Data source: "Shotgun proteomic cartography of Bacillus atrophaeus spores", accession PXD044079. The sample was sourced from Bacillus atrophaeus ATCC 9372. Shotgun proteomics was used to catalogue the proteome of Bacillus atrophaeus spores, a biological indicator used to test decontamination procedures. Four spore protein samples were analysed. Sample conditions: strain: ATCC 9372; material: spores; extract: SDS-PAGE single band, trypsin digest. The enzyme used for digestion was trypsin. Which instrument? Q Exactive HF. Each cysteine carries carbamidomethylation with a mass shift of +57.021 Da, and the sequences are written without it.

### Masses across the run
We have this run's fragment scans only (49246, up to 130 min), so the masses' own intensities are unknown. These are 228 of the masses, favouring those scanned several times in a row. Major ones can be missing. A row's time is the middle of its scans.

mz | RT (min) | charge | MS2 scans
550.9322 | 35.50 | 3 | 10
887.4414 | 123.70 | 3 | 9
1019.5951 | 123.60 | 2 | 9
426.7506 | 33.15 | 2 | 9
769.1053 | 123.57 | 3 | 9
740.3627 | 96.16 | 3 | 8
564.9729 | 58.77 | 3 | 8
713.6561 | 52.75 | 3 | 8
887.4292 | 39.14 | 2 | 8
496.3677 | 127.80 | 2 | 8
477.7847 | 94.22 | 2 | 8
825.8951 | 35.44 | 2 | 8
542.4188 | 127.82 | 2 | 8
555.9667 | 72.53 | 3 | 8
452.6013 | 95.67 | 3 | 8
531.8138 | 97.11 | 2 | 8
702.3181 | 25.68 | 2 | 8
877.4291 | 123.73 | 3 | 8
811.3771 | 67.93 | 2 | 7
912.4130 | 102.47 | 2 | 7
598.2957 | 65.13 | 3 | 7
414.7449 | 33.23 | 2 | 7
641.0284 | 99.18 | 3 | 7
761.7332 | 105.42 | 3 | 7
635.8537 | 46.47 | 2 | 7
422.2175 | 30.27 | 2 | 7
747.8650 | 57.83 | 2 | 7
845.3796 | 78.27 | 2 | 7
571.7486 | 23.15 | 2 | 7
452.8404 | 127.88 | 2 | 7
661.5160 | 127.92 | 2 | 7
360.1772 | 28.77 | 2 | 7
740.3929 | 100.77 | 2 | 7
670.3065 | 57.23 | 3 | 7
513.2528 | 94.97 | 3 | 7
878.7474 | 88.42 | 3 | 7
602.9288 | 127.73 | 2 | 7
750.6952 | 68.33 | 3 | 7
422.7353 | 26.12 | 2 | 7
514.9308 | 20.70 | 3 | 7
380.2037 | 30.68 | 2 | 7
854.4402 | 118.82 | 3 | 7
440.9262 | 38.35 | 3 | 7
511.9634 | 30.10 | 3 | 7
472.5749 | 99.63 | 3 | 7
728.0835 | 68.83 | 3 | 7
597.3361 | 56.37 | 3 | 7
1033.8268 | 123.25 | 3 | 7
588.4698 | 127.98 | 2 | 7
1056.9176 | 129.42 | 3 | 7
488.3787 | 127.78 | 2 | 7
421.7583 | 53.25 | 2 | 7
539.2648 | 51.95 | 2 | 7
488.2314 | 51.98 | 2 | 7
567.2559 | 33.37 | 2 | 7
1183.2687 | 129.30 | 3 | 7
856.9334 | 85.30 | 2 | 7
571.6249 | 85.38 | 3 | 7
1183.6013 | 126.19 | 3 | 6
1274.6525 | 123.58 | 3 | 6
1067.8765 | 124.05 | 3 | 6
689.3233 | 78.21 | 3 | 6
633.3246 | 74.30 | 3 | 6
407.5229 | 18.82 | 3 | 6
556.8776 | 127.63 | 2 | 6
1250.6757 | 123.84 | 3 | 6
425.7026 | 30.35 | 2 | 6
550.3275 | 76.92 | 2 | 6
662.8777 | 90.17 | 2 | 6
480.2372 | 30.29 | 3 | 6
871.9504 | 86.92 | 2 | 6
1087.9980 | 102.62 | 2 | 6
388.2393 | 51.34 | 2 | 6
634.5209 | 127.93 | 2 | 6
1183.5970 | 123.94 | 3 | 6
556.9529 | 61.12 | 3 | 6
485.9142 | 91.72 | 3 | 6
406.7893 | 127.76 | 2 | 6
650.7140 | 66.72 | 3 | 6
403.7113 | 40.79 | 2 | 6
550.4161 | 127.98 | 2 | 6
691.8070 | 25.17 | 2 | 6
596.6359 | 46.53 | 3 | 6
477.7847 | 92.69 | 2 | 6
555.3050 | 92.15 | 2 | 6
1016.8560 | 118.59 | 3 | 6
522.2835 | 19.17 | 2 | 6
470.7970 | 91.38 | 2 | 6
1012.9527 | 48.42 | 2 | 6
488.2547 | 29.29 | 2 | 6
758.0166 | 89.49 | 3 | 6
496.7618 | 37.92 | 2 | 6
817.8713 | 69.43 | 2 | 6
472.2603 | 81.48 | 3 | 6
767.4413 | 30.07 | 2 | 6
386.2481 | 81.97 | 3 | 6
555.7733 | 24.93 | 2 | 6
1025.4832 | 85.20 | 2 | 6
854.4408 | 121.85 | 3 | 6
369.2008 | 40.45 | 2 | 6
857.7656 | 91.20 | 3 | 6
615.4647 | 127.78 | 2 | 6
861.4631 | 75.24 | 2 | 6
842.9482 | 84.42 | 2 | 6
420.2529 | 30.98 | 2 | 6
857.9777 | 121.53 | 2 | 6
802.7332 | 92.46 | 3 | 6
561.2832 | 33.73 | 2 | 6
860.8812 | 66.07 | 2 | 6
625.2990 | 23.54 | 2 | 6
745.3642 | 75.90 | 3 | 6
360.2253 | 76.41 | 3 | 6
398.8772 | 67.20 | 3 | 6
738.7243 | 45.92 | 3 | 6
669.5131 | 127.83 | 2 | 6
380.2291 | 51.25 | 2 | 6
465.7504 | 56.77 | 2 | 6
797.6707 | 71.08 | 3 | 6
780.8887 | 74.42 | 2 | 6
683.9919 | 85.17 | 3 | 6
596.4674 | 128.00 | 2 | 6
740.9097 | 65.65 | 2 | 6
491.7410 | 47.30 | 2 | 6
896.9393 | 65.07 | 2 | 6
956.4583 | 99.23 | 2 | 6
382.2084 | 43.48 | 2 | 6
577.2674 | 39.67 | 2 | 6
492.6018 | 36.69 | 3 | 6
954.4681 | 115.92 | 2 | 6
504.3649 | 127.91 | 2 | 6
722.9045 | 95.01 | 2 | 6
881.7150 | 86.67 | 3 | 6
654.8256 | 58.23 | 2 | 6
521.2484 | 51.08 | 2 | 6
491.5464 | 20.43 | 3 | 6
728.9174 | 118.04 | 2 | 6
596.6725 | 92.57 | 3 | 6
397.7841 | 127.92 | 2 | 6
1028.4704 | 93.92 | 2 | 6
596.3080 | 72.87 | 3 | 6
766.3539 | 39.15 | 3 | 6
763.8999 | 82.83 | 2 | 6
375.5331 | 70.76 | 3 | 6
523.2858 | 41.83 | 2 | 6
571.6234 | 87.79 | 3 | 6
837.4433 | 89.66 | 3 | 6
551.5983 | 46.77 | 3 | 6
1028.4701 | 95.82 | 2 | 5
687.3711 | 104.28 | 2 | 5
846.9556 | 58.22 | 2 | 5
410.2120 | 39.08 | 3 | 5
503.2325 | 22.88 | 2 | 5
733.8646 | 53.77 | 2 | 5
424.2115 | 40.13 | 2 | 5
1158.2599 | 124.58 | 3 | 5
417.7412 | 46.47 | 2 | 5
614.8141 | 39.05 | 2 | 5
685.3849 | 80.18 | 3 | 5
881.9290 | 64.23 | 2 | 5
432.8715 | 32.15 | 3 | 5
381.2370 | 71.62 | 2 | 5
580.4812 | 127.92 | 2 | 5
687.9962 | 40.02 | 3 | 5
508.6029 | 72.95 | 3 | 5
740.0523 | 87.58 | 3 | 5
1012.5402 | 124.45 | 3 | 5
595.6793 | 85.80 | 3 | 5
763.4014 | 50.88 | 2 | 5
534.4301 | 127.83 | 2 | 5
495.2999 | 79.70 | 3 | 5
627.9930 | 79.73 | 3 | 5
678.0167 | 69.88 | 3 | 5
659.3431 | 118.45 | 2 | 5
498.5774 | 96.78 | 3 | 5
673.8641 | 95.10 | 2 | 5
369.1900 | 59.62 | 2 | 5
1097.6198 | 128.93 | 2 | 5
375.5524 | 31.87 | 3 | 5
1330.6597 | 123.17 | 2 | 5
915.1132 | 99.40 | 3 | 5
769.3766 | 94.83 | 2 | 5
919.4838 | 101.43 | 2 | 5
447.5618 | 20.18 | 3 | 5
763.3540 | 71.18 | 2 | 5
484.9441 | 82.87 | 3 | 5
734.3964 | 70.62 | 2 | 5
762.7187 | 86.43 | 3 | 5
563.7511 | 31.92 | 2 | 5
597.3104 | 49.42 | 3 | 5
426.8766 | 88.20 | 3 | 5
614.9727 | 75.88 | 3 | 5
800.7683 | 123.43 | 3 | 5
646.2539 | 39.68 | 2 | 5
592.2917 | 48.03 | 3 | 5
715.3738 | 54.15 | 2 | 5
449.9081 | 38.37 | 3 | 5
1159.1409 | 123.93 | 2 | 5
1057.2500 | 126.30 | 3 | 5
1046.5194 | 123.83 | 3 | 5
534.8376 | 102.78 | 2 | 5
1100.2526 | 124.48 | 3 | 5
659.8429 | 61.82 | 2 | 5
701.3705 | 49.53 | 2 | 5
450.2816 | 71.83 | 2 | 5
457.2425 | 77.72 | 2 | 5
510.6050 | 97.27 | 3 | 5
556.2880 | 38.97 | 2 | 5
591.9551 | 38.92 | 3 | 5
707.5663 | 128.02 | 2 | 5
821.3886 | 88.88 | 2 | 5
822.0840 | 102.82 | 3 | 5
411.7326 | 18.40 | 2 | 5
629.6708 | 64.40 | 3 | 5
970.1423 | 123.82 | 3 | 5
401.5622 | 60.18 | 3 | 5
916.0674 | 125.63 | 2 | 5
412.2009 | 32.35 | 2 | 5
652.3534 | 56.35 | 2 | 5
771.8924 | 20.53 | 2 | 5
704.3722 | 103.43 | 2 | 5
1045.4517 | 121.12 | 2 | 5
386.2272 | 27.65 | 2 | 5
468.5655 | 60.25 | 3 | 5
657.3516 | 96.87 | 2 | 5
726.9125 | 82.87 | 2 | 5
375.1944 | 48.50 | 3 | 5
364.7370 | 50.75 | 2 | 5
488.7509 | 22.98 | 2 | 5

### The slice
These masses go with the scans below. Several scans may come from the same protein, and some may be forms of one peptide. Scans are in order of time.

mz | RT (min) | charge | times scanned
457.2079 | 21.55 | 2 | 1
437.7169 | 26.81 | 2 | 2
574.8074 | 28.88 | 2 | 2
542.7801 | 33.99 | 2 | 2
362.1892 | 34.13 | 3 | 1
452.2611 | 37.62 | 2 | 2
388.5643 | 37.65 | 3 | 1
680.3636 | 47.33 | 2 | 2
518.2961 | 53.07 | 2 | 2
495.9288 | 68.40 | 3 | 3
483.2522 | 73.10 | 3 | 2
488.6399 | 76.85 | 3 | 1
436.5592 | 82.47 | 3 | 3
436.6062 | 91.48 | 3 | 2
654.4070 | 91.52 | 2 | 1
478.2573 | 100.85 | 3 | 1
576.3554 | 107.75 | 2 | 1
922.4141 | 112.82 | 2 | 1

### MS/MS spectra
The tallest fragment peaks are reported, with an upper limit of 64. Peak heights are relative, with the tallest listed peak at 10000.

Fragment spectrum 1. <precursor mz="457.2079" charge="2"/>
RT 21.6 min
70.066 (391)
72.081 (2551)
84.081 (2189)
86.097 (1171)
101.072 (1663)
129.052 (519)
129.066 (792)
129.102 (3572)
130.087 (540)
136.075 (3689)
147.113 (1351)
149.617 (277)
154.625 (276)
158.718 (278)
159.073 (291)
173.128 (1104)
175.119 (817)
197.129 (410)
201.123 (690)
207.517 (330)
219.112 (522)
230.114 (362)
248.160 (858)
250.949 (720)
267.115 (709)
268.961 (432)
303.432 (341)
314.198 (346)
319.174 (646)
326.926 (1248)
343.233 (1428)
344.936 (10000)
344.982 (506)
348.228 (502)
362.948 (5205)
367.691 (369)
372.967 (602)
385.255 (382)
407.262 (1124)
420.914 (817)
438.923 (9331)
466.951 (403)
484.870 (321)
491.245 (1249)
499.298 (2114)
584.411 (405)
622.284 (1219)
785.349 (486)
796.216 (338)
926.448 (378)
Sequence: GAYMNETK
Probability: 99%
Other contenders: nothing close
Protein: inositol-phosphate phosphatase (BATR1942_05110, A0ABM5LVY5)
Marked peaks: 136.075 -> imm. Y; 129.102 -> y1-H2O; 84.081 -> imm. K-NH3; 101.072 -> a2; 147.113 -> y1; 491.245 -> y4; 622.284 -> y5; 248.160 -> y2; 129.066 -> b2; 130.087 -> y1-NH3; 785.349 -> y6

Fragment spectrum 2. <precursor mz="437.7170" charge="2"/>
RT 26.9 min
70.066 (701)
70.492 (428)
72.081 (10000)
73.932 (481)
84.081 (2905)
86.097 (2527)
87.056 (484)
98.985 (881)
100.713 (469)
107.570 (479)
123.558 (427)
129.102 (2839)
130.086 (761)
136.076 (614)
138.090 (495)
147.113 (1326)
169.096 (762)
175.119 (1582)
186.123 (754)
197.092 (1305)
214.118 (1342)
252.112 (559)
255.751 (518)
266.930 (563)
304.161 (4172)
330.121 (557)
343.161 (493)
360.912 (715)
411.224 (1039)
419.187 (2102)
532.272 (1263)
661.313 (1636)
Sequence: VNELDER
Probability: 99%
Other contenders: nothing close
Protein: Cell-division initiation protein (BATR1942_05505, A0ABN3Z7L6)
Marked peaks: 72.081 -> imm. V; 304.161 -> y2; 86.097 -> imm. L/I; 419.187 -> y3; 661.313 -> y5; 175.119 -> y1; 214.118 -> b2; 197.092 -> b2-NH3; 532.272 -> y4; 186.123 -> a2; 343.161 -> b3; 87.056 -> imm. N

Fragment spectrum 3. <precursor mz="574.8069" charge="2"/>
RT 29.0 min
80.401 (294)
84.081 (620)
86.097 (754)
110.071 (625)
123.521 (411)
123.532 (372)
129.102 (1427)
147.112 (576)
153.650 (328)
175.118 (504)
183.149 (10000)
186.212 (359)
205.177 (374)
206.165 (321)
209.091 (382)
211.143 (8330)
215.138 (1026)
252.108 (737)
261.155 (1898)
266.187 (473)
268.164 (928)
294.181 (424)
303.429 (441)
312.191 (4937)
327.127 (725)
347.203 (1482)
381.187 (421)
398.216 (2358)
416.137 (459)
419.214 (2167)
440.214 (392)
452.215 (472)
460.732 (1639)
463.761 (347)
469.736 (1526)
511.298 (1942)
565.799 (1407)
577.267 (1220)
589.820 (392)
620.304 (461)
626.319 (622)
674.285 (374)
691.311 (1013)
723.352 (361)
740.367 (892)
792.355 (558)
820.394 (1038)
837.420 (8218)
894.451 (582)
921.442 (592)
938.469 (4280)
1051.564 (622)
Sequence: PLTPNDIHNK
Probability: 99%
Other contenders: nothing close
Protein: Cell-division initiation protein (BATR1942_05505, A0ABN3Z7L6)
Marked peaks: 183.149 -> a2; 211.143 -> b2; 837.420 -> y7; 312.191 -> b3; 938.469 -> y8; 398.216 -> y3; 419.214 -> y7(2+); 511.298 -> y4; 261.155 -> y2; 460.732 -> y8-H2O(2+); 469.736 -> y8(2+); 129.102 -> y1-H2O; 565.799 -> precursor-H2O(2+); 820.394 -> y7-NH3; 215.138 -> LT internal; 691.311 -> PNDIHN internal; 740.367 -> y6; 86.097 -> imm. L/I; 252.108 -> HN internal; 327.127 -> PND internal; 110.071 -> imm. H; 626.319 -> y5; 84.081 -> imm. K-NH3; 921.442 -> y8-NH3; 147.112 -> y1; 620.304 -> b6-H2O; 294.181 -> b3-H2O; 381.187 -> y3-NH3; 440.214 -> PNDI internal

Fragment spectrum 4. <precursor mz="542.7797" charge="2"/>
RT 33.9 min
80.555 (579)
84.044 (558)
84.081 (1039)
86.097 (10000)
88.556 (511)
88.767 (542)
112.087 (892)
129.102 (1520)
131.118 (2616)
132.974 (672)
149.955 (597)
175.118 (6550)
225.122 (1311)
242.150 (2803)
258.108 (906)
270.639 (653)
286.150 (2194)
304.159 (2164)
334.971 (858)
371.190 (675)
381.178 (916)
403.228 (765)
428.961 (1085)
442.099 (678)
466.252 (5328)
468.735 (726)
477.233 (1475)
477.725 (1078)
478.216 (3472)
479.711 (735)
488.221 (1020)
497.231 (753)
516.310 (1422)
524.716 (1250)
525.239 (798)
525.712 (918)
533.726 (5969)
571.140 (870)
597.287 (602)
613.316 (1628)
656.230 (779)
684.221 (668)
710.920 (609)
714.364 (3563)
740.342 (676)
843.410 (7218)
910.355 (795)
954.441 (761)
Sequence: IQETFPGHR
Probability: 99%
Other contenders: nothing close
Protein: inositol-phosphate phosphatase (BATR1942_05110, A0ABM5LVY5)
Marked peaks: 86.097 -> imm. L/I; 843.410 -> y7; 175.118 -> y1; 466.252 -> y4; 714.364 -> y6; 242.150 -> b2; 613.316 -> y5; 477.233 -> y8-H2O(2+); 225.122 -> b2-NH3; 477.725 -> y8-NH3(2+); 258.108 -> QE internal; 112.087 -> imm. R-NH3; 954.441 -> y8-NH3; 371.190 -> b3; 84.044 -> imm. E-H2O

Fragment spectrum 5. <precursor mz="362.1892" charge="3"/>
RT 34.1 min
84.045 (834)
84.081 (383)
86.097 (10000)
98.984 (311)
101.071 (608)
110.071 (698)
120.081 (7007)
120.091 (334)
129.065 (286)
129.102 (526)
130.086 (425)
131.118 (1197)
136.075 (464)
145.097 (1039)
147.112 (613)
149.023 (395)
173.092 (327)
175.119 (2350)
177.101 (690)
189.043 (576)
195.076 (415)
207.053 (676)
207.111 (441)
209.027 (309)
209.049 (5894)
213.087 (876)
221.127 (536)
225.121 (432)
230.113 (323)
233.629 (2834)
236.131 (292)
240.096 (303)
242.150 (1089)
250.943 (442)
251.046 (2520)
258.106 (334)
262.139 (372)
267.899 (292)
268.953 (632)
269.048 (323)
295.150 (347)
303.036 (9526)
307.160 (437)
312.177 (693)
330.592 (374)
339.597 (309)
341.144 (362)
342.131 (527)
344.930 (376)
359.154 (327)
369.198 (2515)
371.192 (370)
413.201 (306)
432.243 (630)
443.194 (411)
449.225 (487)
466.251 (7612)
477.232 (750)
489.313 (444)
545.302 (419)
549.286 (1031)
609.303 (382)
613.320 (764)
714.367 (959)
The same neutral mass as scan 4, in a different charge state and at about the same time. Recurring here: that scan's b2, b3, y1, y4, y5 and y6.
Sequence: IQETFPGHR
Probability: 99%
Other contenders: nothing close
Protein: inositol-phosphate phosphatase (BATR1942_05110, A0ABM5LVY5)
Marked peaks: 86.097 -> imm. L/I; 466.251 -> y4; 120.081 -> imm. F; 233.629 -> y4(2+); 369.198 -> y3; 175.119 -> y1; 242.150 -> b2; 714.367 -> y6; 84.045 -> imm. E-H2O; 613.320 -> y5; 477.232 -> y8-H2O(2+); 110.071 -> imm. H; 312.177 -> y2; 101.071 -> imm. Q; 449.225 -> y4-NH3; 307.160 -> y5(2+); 225.121 -> b2-NH3; 371.192 -> b3; 341.144 -> QET-H2O internal; 295.150 -> y2-NH3; 258.106 -> QE internal; 359.154 -> QET internal; 230.113 -> QE-CO internal; 413.201 -> y7-H2O(2+); 240.096 -> QE-H2O internal

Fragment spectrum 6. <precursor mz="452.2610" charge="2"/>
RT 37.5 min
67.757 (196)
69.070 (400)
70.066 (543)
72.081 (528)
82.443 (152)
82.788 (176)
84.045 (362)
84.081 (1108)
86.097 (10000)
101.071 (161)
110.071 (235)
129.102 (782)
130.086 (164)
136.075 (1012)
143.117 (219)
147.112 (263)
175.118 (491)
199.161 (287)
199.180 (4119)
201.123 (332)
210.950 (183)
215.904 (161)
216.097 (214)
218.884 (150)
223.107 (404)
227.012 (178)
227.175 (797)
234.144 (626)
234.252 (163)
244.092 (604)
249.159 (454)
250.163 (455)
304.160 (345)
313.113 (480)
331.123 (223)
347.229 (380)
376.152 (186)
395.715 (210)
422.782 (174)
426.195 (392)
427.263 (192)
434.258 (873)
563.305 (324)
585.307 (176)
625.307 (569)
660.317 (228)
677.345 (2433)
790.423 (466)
Sequence: IINESLSK
Probability: 99%
Other contenders: nothing close
Protein: Cell-division initiation protein (BATR1942_05505, A0ABN3Z7L6)
Marked peaks: 86.097 -> imm. L/I; 199.180 -> a2; 677.345 -> y6; 84.081 -> imm. K-NH3; 434.258 -> y4; 227.175 -> b2; 129.102 -> y1-H2O; 234.144 -> y2; 244.092 -> NE internal; 313.113 -> NES-H2O internal; 790.423 -> y7; 347.229 -> y3; 84.045 -> imm. E-H2O; 201.123 -> SL internal; 563.305 -> y5; 147.112 -> y1; 660.317 -> y6-NH3; 331.123 -> NES internal; 216.097 -> NE-CO internal; 395.715 -> y7(2+); 130.086 -> y1-NH3

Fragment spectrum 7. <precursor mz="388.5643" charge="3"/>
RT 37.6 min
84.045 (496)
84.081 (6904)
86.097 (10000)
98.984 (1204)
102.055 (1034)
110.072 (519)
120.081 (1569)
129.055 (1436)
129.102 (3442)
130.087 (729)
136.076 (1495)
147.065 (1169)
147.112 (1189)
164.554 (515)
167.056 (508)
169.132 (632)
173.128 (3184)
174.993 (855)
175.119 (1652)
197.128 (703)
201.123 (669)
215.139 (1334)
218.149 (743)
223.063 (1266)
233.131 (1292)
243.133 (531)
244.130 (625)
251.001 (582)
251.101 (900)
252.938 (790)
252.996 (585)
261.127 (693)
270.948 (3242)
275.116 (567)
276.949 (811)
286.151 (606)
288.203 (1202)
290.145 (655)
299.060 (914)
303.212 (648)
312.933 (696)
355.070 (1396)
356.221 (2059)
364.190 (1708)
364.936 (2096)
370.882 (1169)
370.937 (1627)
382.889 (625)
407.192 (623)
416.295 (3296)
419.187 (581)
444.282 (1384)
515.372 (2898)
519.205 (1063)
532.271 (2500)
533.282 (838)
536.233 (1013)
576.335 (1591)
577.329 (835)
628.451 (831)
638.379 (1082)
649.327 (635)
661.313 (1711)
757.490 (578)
Sequence: KDYEIVLRK
Probability: 99%
Other contenders: nothing close
Protein: Cell-division initiation protein (BATR1942_05505, A0ABN3Z7L6)
Marked peaks: 86.097 -> imm. L/I; 84.081 -> imm. K-NH3; 129.102 -> y1-H2O; 416.295 -> y3; 515.372 -> y4; 136.076 -> imm. Y; 147.112 -> y1; 519.205 -> b4-NH3; 102.055 -> imm. E; 536.233 -> b4; 628.451 -> y5; 130.087 -> y1-NH3; 303.212 -> y2; 649.327 -> b5; 244.130 -> b2; 382.889 -> precursor-NH3(3+); 407.192 -> b3; 757.490 -> y6; 84.045 -> imm. E-H2O

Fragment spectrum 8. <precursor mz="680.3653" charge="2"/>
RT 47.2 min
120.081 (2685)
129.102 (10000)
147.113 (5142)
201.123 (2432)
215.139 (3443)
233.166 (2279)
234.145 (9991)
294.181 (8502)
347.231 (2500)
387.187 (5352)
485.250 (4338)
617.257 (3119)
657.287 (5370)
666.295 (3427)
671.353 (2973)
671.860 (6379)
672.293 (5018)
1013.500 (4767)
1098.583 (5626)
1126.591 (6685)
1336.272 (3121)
Compared with scan 6, the neutral mass is about 456.21 Da heavier. Shared peaks include that scan's y1, y2 and y3.
Sequence: NADRIINESLSK
Probability: 90%
Other contenders: nothing close
Protein: Cell-division initiation protein (BATR1942_05505, A0ABN3Z7L6)
Marked peaks: 129.102 -> y1-H2O; 234.145 -> y2; 1126.591 -> b10; 1098.583 -> a10; 147.113 -> y1; 1013.500 -> b9; 671.353 -> precursor-H2O(2+); 347.231 -> y3

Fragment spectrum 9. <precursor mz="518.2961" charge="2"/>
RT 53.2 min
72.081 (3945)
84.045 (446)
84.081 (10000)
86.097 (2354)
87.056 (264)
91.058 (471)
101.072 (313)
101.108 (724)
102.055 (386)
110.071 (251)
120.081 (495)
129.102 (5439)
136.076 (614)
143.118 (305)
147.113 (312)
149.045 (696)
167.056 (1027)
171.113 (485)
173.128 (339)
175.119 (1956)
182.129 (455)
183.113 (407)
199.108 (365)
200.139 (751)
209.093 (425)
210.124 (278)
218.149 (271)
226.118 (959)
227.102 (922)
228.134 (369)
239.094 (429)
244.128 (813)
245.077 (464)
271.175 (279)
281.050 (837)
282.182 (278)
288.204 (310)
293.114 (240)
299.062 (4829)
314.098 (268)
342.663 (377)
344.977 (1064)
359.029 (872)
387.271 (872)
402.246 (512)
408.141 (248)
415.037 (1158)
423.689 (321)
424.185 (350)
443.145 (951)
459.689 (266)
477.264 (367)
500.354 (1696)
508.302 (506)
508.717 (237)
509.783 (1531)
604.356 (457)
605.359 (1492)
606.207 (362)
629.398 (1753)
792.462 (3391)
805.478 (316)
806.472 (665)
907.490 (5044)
Against scan 7, this peptide measures about 128.09 Da lighter. The peaks in common include scan 7's b2. Shifted by that mass: that scan's y2 to 175.119 (y1 here), y3 to 288.204 (y2 here), y4 to 387.271 (y3 here), y5 to 500.354 (y4 here), y6 to 629.398 (y5 here).
Sequence: KDYEIVLR
Probability: 99%
Other contenders: nothing close
Protein: Cell-division initiation protein (BATR1942_05505, A0ABN3Z7L6)
Marked peaks: 84.081 -> imm. K-NH3; 907.490 -> y7; 72.081 -> imm. V; 792.462 -> y6; 86.097 -> imm. L/I; 175.119 -> y1; 629.398 -> y5; 500.354 -> y4; 509.783 -> precursor-NH3(2+); 226.118 -> b2-H2O; 227.102 -> b2-NH3; 387.271 -> y3; 244.128 -> b2; 101.108 -> a1; 136.076 -> imm. Y; 84.045 -> imm. E-H2O; 102.055 -> imm. E; 288.204 -> y2; 271.175 -> y2-NH3; 408.141 -> DYE internal

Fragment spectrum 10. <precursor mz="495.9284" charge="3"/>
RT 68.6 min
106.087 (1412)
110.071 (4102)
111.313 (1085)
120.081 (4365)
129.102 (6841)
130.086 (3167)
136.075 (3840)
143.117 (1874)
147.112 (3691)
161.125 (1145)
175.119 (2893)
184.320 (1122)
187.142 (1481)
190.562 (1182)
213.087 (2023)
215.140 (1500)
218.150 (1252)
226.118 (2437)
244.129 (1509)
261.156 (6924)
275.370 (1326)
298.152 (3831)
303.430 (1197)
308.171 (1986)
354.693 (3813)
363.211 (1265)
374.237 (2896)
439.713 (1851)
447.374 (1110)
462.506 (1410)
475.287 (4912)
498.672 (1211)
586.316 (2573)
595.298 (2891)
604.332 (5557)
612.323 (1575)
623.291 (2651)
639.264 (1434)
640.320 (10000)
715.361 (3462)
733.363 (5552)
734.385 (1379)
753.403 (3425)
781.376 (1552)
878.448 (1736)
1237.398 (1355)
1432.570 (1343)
Sequence: IGHFANIEETLNK
Probability: 99%
Other contenders: nothing close
Protein: Cell-division initiation protein (BATR1942_05505, A0ABN3Z7L6)
Marked peaks: 640.320 -> b6; 261.156 -> y2; 129.102 -> y1-H2O; 604.332 -> y5; 733.363 -> y6; 475.287 -> y4; 120.081 -> imm. F; 110.071 -> imm. H; 147.112 -> y1; 715.361 -> y6-H2O; 753.403 -> b7; 130.086 -> y1-NH3; 374.237 -> y3; 623.291 -> b6-NH3; 586.316 -> y5-H2O; 308.171 -> b3; 143.117 -> a2; 612.323 -> a6; 244.129 -> y2-NH3; 215.140 -> TL internal; 187.142 -> TL-CO internal

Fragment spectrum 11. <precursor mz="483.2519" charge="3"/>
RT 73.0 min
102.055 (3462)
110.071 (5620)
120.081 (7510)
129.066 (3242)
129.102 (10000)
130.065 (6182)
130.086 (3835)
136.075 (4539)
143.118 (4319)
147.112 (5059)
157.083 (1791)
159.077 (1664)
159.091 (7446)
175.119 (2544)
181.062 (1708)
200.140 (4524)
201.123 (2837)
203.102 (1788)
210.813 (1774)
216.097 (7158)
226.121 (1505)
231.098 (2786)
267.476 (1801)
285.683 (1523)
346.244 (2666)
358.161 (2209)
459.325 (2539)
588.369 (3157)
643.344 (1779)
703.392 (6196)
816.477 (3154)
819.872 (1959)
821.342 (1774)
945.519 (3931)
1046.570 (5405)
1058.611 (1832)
Sequence: TNWTEIDEIAKK
Probability: 99%
Other contenders: nothing close
Protein: inositol-phosphate phosphatase (BATR1942_05110, A0ABM5LVY5)
Marked peaks: 129.102 -> y1-H2O; 159.091 -> imm. W; 216.097 -> b2; 703.392 -> y6; 1046.570 -> y9; 147.112 -> y1; 945.519 -> y8; 130.086 -> y1-NH3; 102.055 -> imm. E; 588.369 -> y5; 816.477 -> y7; 346.244 -> y3; 459.325 -> y4; 358.161 -> EID internal; 285.683 -> y5-H2O(2+)

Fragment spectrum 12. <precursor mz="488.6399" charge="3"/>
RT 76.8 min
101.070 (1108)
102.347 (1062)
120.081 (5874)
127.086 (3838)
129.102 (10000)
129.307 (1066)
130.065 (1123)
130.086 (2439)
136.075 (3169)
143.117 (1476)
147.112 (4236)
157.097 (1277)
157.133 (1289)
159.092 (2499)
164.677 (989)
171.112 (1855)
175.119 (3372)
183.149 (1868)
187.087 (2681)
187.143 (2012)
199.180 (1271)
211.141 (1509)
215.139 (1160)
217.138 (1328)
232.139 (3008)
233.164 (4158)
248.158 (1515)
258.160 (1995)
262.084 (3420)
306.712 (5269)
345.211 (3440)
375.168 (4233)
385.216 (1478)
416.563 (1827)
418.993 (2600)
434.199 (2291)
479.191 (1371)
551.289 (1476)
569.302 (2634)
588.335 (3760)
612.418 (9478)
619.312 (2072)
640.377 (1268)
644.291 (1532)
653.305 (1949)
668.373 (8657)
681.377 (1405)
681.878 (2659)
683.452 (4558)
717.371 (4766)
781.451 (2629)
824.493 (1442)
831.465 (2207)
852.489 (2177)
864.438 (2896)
Sequence: RIDPSVLAPLVKR
Probability: 99%
Other contenders: nothing close
Protein: inositol-phosphate phosphatase (BATR1942_05110, A0ABM5LVY5)
Marked peaks: 612.418 -> y5; 668.373 -> b6; 306.712 -> y5(2+); 683.452 -> y6; 127.086 -> b2-NH3(2+); 175.119 -> y1; 569.302 -> b5; 781.451 -> b7; 852.489 -> b8; 385.216 -> b3; 551.289 -> b5-H2O; 824.493 -> a8; 640.377 -> a6

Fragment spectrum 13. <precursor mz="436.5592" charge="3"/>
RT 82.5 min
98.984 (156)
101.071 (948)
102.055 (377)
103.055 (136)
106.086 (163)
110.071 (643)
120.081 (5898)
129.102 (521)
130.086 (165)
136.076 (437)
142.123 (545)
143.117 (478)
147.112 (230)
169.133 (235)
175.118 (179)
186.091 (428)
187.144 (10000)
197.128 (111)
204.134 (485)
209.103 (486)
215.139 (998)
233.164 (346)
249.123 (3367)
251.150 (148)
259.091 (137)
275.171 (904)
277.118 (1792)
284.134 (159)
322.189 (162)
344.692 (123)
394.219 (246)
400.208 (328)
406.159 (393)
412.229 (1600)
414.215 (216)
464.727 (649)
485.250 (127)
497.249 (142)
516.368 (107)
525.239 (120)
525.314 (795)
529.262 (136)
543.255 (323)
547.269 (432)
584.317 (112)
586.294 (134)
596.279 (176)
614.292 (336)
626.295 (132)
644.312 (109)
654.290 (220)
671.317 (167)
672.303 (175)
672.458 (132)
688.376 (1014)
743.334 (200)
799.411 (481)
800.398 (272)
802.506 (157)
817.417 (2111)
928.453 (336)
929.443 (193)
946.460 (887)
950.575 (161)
Sequence: TIFEEYLHAGK
Probability: 99%
Other contenders: nothing close
Protein: inositol-phosphate phosphatase (BATR1942_05110, A0ABM5LVY5)
Marked peaks: 187.144 -> a2; 120.081 -> imm. F; 249.123 -> FE-CO internal; 817.417 -> y7; 277.118 -> FE internal; 412.229 -> y4; 688.376 -> y6; 215.139 -> b2; 275.171 -> y3; 946.460 -> y8; 525.314 -> y5; 464.727 -> y8-H2O(2+); 110.071 -> imm. H; 129.102 -> y1-H2O; 209.103 -> HA internal; 204.134 -> y2; 799.411 -> y7-H2O; 136.076 -> imm. Y; 547.269 -> y9(2+); 406.159 -> FEE internal; 102.055 -> imm. E; 928.453 -> y8-H2O; 400.208 -> y7-H2O(2+); 543.255 -> EYLH internal; 800.398 -> y7-NH3; 394.219 -> y4-H2O; 147.112 -> y1; 414.215 -> YLH internal; 929.443 -> y8-NH3; 130.086 -> y1-NH3; 322.189 -> LHA internal; 251.150 -> LH internal; 259.091 -> EE internal; 485.250 -> YLHA internal; 344.692 -> y6(2+); 197.128 -> b2-H2O

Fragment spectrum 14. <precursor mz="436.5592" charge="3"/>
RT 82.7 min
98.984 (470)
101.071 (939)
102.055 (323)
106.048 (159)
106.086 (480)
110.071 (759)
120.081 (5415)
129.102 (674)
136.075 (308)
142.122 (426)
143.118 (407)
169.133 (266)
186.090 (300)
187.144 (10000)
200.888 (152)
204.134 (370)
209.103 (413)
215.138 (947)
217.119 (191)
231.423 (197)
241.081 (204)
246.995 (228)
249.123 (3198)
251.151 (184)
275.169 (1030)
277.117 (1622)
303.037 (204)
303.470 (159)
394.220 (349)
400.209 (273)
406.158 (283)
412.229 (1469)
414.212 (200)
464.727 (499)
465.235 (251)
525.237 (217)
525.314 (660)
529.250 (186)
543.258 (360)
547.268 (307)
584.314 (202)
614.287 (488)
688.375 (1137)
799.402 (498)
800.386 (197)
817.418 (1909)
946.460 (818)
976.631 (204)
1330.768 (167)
Same precursor as scan 13 and at about the same time. Shared peaks include that scan's y2, y3, y4, y5, y6, y7, y8 and y9(2+).
Sequence: TIFEEYLHAGK
Probability: 99%
Other contenders: nothing close
Protein: inositol-phosphate phosphatase (BATR1942_05110, A0ABM5LVY5)
Marked peaks: 187.144 -> a2; 120.081 -> imm. F; 249.123 -> FE-CO internal; 817.418 -> y7; 277.117 -> FE internal; 412.229 -> y4; 688.375 -> y6; 275.169 -> y3; 215.138 -> b2; 946.460 -> y8; 110.071 -> imm. H; 129.102 -> y1-H2O; 525.314 -> y5; 464.727 -> y8-H2O(2+); 799.402 -> y7-H2O; 209.103 -> HA internal; 204.134 -> y2; 543.258 -> EYLH internal; 394.220 -> y4-H2O; 102.055 -> imm. E; 136.075 -> imm. Y; 547.268 -> y9(2+); 406.158 -> FEE internal; 400.209 -> y7-H2O(2+); 414.212 -> YLH internal; 800.386 -> y7-NH3; 251.151 -> LH internal

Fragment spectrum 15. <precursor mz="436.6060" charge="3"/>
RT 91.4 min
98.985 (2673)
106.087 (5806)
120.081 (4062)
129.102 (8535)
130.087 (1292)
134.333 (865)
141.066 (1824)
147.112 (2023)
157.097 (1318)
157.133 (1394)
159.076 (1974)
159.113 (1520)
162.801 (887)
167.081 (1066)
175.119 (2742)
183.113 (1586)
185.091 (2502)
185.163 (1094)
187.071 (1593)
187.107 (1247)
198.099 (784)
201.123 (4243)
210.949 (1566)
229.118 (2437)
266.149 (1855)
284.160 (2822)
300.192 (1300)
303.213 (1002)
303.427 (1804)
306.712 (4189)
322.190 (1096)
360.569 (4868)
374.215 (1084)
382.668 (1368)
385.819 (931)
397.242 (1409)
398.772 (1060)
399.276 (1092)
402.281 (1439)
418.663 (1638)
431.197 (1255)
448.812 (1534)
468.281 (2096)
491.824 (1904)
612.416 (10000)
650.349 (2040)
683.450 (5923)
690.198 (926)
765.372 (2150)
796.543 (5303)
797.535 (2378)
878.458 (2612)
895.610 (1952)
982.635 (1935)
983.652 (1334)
Compared with scan 12, this peptide measures about 156.10 Da lighter. Shared peaks include scan 12's y1, y5, y5(2+) and y6. Moved by the same mass: scan 12's b3 to 229.118 (b2 here).
Sequence: IDPSVLAPLVKR
Probability: 99%
Other contenders: nothing close
Protein: inositol-phosphate phosphatase (BATR1942_05110, A0ABM5LVY5)
Marked peaks: 612.416 -> y5; 683.450 -> y6; 796.543 -> y7; 360.569 -> y10(3+); 201.123 -> a2; 306.712 -> y5(2+); 284.160 -> PSV internal; 175.119 -> y1; 229.118 -> b2; 468.281 -> PSVLA internal; 895.610 -> y8; 982.635 -> y9; 491.824 -> y9(2+); 266.149 -> PSV-H2O internal; 402.281 -> y3; 397.242 -> PSVL internal; 300.192 -> SVL internal; 399.276 -> y7(2+) isotope; 398.772 -> y7(2+); 303.213 -> y2

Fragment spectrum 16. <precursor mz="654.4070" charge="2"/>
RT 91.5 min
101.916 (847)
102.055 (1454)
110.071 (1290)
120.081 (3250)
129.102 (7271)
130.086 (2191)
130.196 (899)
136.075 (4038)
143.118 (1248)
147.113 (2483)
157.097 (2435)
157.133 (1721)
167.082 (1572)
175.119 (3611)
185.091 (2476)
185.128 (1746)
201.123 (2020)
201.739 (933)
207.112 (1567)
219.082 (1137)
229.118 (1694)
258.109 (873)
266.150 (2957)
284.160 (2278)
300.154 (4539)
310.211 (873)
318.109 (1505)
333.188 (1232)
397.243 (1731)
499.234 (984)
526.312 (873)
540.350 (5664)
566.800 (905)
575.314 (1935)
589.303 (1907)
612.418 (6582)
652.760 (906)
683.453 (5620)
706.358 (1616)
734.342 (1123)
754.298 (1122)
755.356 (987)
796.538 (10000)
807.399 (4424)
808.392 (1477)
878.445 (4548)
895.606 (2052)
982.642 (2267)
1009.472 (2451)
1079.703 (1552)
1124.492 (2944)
The same neutral mass as scan 15, at another charge and at about the same time. The peaks in common include that scan's b2, y1, y5, y6, y7, y8 and y9.
Sequence: IDPSVLAPLVKR
Probability: 99%
Other contenders: nothing close
Protein: inositol-phosphate phosphatase (BATR1942_05110, A0ABM5LVY5)
Marked peaks: 796.538 -> y7; 612.418 -> y5; 540.350 -> y10(2+); 683.453 -> y6; 175.119 -> y1; 266.150 -> PSV-H2O internal; 284.160 -> PSV internal; 982.642 -> y9; 895.606 -> y8; 201.123 -> a2; 397.243 -> PSVL internal; 229.118 -> b2; 1079.703 -> y10; 310.211 -> PLV internal

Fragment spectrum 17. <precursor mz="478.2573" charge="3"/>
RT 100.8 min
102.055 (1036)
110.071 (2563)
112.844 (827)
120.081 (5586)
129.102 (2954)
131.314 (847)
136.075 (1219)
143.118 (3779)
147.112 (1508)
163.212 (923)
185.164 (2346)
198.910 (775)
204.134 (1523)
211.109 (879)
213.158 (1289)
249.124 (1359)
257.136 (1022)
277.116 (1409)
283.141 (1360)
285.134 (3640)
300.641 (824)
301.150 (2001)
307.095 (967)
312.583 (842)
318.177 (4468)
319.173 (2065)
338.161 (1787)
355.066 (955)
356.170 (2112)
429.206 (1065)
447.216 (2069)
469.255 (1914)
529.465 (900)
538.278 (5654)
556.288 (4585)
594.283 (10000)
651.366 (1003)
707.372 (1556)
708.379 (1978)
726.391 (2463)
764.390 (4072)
Sequence: HFAISIGIFENGK
Probability: 99%
Other contenders: nothing close
Protein: inositol-phosphate phosphatase (BATR1942_05110, A0ABM5LVY5)
Marked peaks: 594.283 -> y5; 538.278 -> b5-H2O; 120.081 -> imm. F; 556.288 -> b5; 318.177 -> y3; 764.390 -> y7; 285.134 -> b2; 129.102 -> y1-H2O; 110.071 -> imm. H; 726.391 -> b7; 356.170 -> b3; 447.216 -> y4; 301.150 -> y3-NH3; 708.379 -> b7-H2O; 469.255 -> b4; 338.161 -> b3-H2O; 707.372 -> y6; 204.134 -> y2; 147.112 -> y1; 277.116 -> FE internal; 249.124 -> FE-CO internal; 429.206 -> y4-H2O; 102.055 -> imm. E; 257.136 -> a2; 651.366 -> b6-H2O

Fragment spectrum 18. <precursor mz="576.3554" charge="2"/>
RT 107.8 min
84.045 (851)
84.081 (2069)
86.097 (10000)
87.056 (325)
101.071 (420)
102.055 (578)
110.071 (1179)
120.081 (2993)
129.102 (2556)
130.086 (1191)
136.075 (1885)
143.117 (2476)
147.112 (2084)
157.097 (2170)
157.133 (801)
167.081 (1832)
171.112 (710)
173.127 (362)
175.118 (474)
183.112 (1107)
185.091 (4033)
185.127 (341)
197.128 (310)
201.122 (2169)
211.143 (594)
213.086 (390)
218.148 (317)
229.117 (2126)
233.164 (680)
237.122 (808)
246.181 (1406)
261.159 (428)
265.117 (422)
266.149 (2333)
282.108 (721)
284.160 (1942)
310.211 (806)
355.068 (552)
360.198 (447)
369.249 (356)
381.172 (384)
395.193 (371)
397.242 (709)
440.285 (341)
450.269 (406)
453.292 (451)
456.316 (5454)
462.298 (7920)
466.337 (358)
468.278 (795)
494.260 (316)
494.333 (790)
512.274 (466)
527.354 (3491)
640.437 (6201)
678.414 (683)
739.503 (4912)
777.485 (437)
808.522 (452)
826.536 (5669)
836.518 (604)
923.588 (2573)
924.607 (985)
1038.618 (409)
Against scan 15, the neutral mass is about 156.10 Da lighter. Shared peaks include scan 15's b2. Shifted by that mass: scan 15's y2 to 147.112 (y1 here), y3 to 246.181 (y2 here), y5 to 456.316 (y4 here), y6 to 527.354 (y5 here), y7 to 640.437 (y6 here).
Sequence: IDPSVLAPLVK
Probability: 99%
Other contenders: nothing close
Protein: inositol-phosphate phosphatase (BATR1942_05110, A0ABM5LVY5)
Marked peaks: 86.097 -> imm. L/I; 462.298 -> y9(2+); 640.437 -> y6; 826.536 -> y8; 456.316 -> y4; 739.503 -> y7; 185.091 -> PS internal; 527.354 -> y5; 923.588 -> y9; 129.102 -> y1-H2O; 266.149 -> PSV-H2O internal; 157.097 -> PS-CO internal; 201.122 -> a2; 229.117 -> b2; 147.112 -> y1; 84.081 -> imm. K-NH3; 284.160 -> PSV internal; 167.081 -> PS-H2O internal; 246.181 -> y2; 130.086 -> y1-NH3; 310.211 -> PLV internal; 157.133 -> LA-CO internal; 468.278 -> PSVLA internal; 397.242 -> PSVL internal; 211.143 -> PL internal; 512.274 -> b5; 808.522 -> y8-H2O; 453.292 -> y9-H2O(2+); 1038.618 -> y10; 213.086 -> DP internal; 395.193 -> b4-H2O; 185.127 -> LA internal; 494.260 -> b5-H2O

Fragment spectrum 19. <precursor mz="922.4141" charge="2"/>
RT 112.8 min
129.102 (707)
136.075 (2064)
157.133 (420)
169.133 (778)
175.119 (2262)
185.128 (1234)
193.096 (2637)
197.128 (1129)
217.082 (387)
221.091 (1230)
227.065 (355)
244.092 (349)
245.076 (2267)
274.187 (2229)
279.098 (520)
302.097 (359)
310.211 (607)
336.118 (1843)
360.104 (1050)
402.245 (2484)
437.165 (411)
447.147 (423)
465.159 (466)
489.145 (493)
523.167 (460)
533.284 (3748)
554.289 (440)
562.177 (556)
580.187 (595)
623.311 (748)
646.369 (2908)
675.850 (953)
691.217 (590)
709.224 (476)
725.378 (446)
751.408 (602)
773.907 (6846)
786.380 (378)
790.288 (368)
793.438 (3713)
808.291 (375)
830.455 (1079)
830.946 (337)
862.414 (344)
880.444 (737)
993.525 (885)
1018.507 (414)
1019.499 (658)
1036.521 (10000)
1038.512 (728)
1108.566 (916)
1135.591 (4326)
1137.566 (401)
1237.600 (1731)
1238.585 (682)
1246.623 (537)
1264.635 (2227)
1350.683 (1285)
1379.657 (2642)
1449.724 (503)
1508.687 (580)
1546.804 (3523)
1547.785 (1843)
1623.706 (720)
Sequence: GYDEDEVNEFLMQVR
Probability: 99%
Other contenders: nothing close
Protein: Cell-division initiation protein (BATR1942_05505, A0ABN3Z7L6)
Marked peaks: 1036.521 -> y8; 1135.591 -> y9; 533.284 -> y4; 793.438 -> y6; 646.369 -> y5; 1379.657 -> y11; 193.096 -> a2; 402.245 -> y3; 245.076 -> DE internal; 175.119 -> y1; 274.187 -> y2; 1264.635 -> y10; 136.075 -> imm. Y; 336.118 -> b3; 221.091 -> b2; 360.104 -> DED internal; 1019.499 -> y8-NH3; 580.187 -> b5; 691.217 -> b6-H2O; 1508.687 -> y12; 562.177 -> b5-H2O; 1246.623 -> y10-H2O; 279.098 -> YD internal; 489.145 -> DEDE internal; 709.224 -> b6; 465.159 -> b4; 523.167 -> YDED internal; 447.147 -> b4-H2O; 1018.507 -> y8-H2O; 437.165 -> a4; 217.082 -> DE-CO internal; 808.291 -> b7; 790.288 -> b7-H2O; 227.065 -> DE-H2O internal; 244.092 -> NE internal
Probably mixed in: LAIPVIEDLEKYGEVR, 2+, precursor 922.51. Ions: 185.128 -> b2; 623.311 -> y5; 751.408 -> y6; 880.444 -> y7; 1108.566 -> y9; 1237.600 -> y10; 1350.683 -> y11; 1546.804 -> y13

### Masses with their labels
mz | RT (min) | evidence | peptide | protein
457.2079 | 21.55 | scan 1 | GAYMNETK | inositol-phosphate phosphatase (A0ABM5LVY5)
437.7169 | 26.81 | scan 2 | VNELDER | Cell-division initiation protein (A0ABN3Z7L6)
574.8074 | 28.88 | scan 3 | PLTPNDIHNK | Cell-division initiation protein (A0ABN3Z7L6)
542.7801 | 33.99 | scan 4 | IQETFPGHR | inositol-phosphate phosphatase (A0ABM5LVY5)
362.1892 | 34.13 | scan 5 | IQETFPGHR | inositol-phosphate phosphatase (A0ABM5LVY5)
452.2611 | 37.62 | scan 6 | IINESLSK | Cell-division initiation protein (A0ABN3Z7L6)
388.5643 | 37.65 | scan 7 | KDYEIVLRK | Cell-division initiation protein (A0ABN3Z7L6)
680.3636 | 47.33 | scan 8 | NADRIINESLSK | Cell-division initiation protein (A0ABN3Z7L6)
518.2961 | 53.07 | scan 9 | KDYEIVLR | Cell-division initiation protein (A0ABN3Z7L6)
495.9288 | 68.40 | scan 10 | IGHFANIEETLNK | Cell-division initiation protein (A0ABN3Z7L6)
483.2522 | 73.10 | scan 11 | TNWTEIDEIAKK | inositol-phosphate phosphatase (A0ABM5LVY5)
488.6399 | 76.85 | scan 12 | RIDPSVLAPLVKR | inositol-phosphate phosphatase (A0ABM5LVY5)
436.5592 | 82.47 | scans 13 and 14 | TIFEEYLHAGK | inositol-phosphate phosphatase (A0ABM5LVY5)
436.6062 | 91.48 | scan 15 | IDPSVLAPLVKR | inositol-phosphate phosphatase (A0ABM5LVY5)
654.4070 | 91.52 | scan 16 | IDPSVLAPLVKR | inositol-phosphate phosphatase (A0ABM5LVY5)
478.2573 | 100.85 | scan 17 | HFAISIGIFENGK | inositol-phosphate phosphatase (A0ABM5LVY5)
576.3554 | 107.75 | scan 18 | IDPSVLAPLVK | inositol-phosphate phosphatase (A0ABM5LVY5)
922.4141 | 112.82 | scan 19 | GYDEDEVNEFLMQVR | Cell-division initiation protein (A0ABN3Z7L6)

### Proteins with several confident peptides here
- Scans 1, 4, 5, 11, 12, 13, 14, 15, 16, 17 and 18: 8 peptides of inositol-phosphate phosphatase (BATR1942_05110, A0ABM5LVY5). These scans cover residues 2-13, 57-65, 101-113, 135-142, 168-180 and 255-265 of its 265 residues.
- Scans 2, 3, 6, 7, 8, 9, 10 and 19: 8 peptides of Cell-division initiation protein (BATR1942_05505, A0ABN3Z7L6). These scans cover residues 2-11, 19-42, 50-69 and 99-110 of its 164 residues.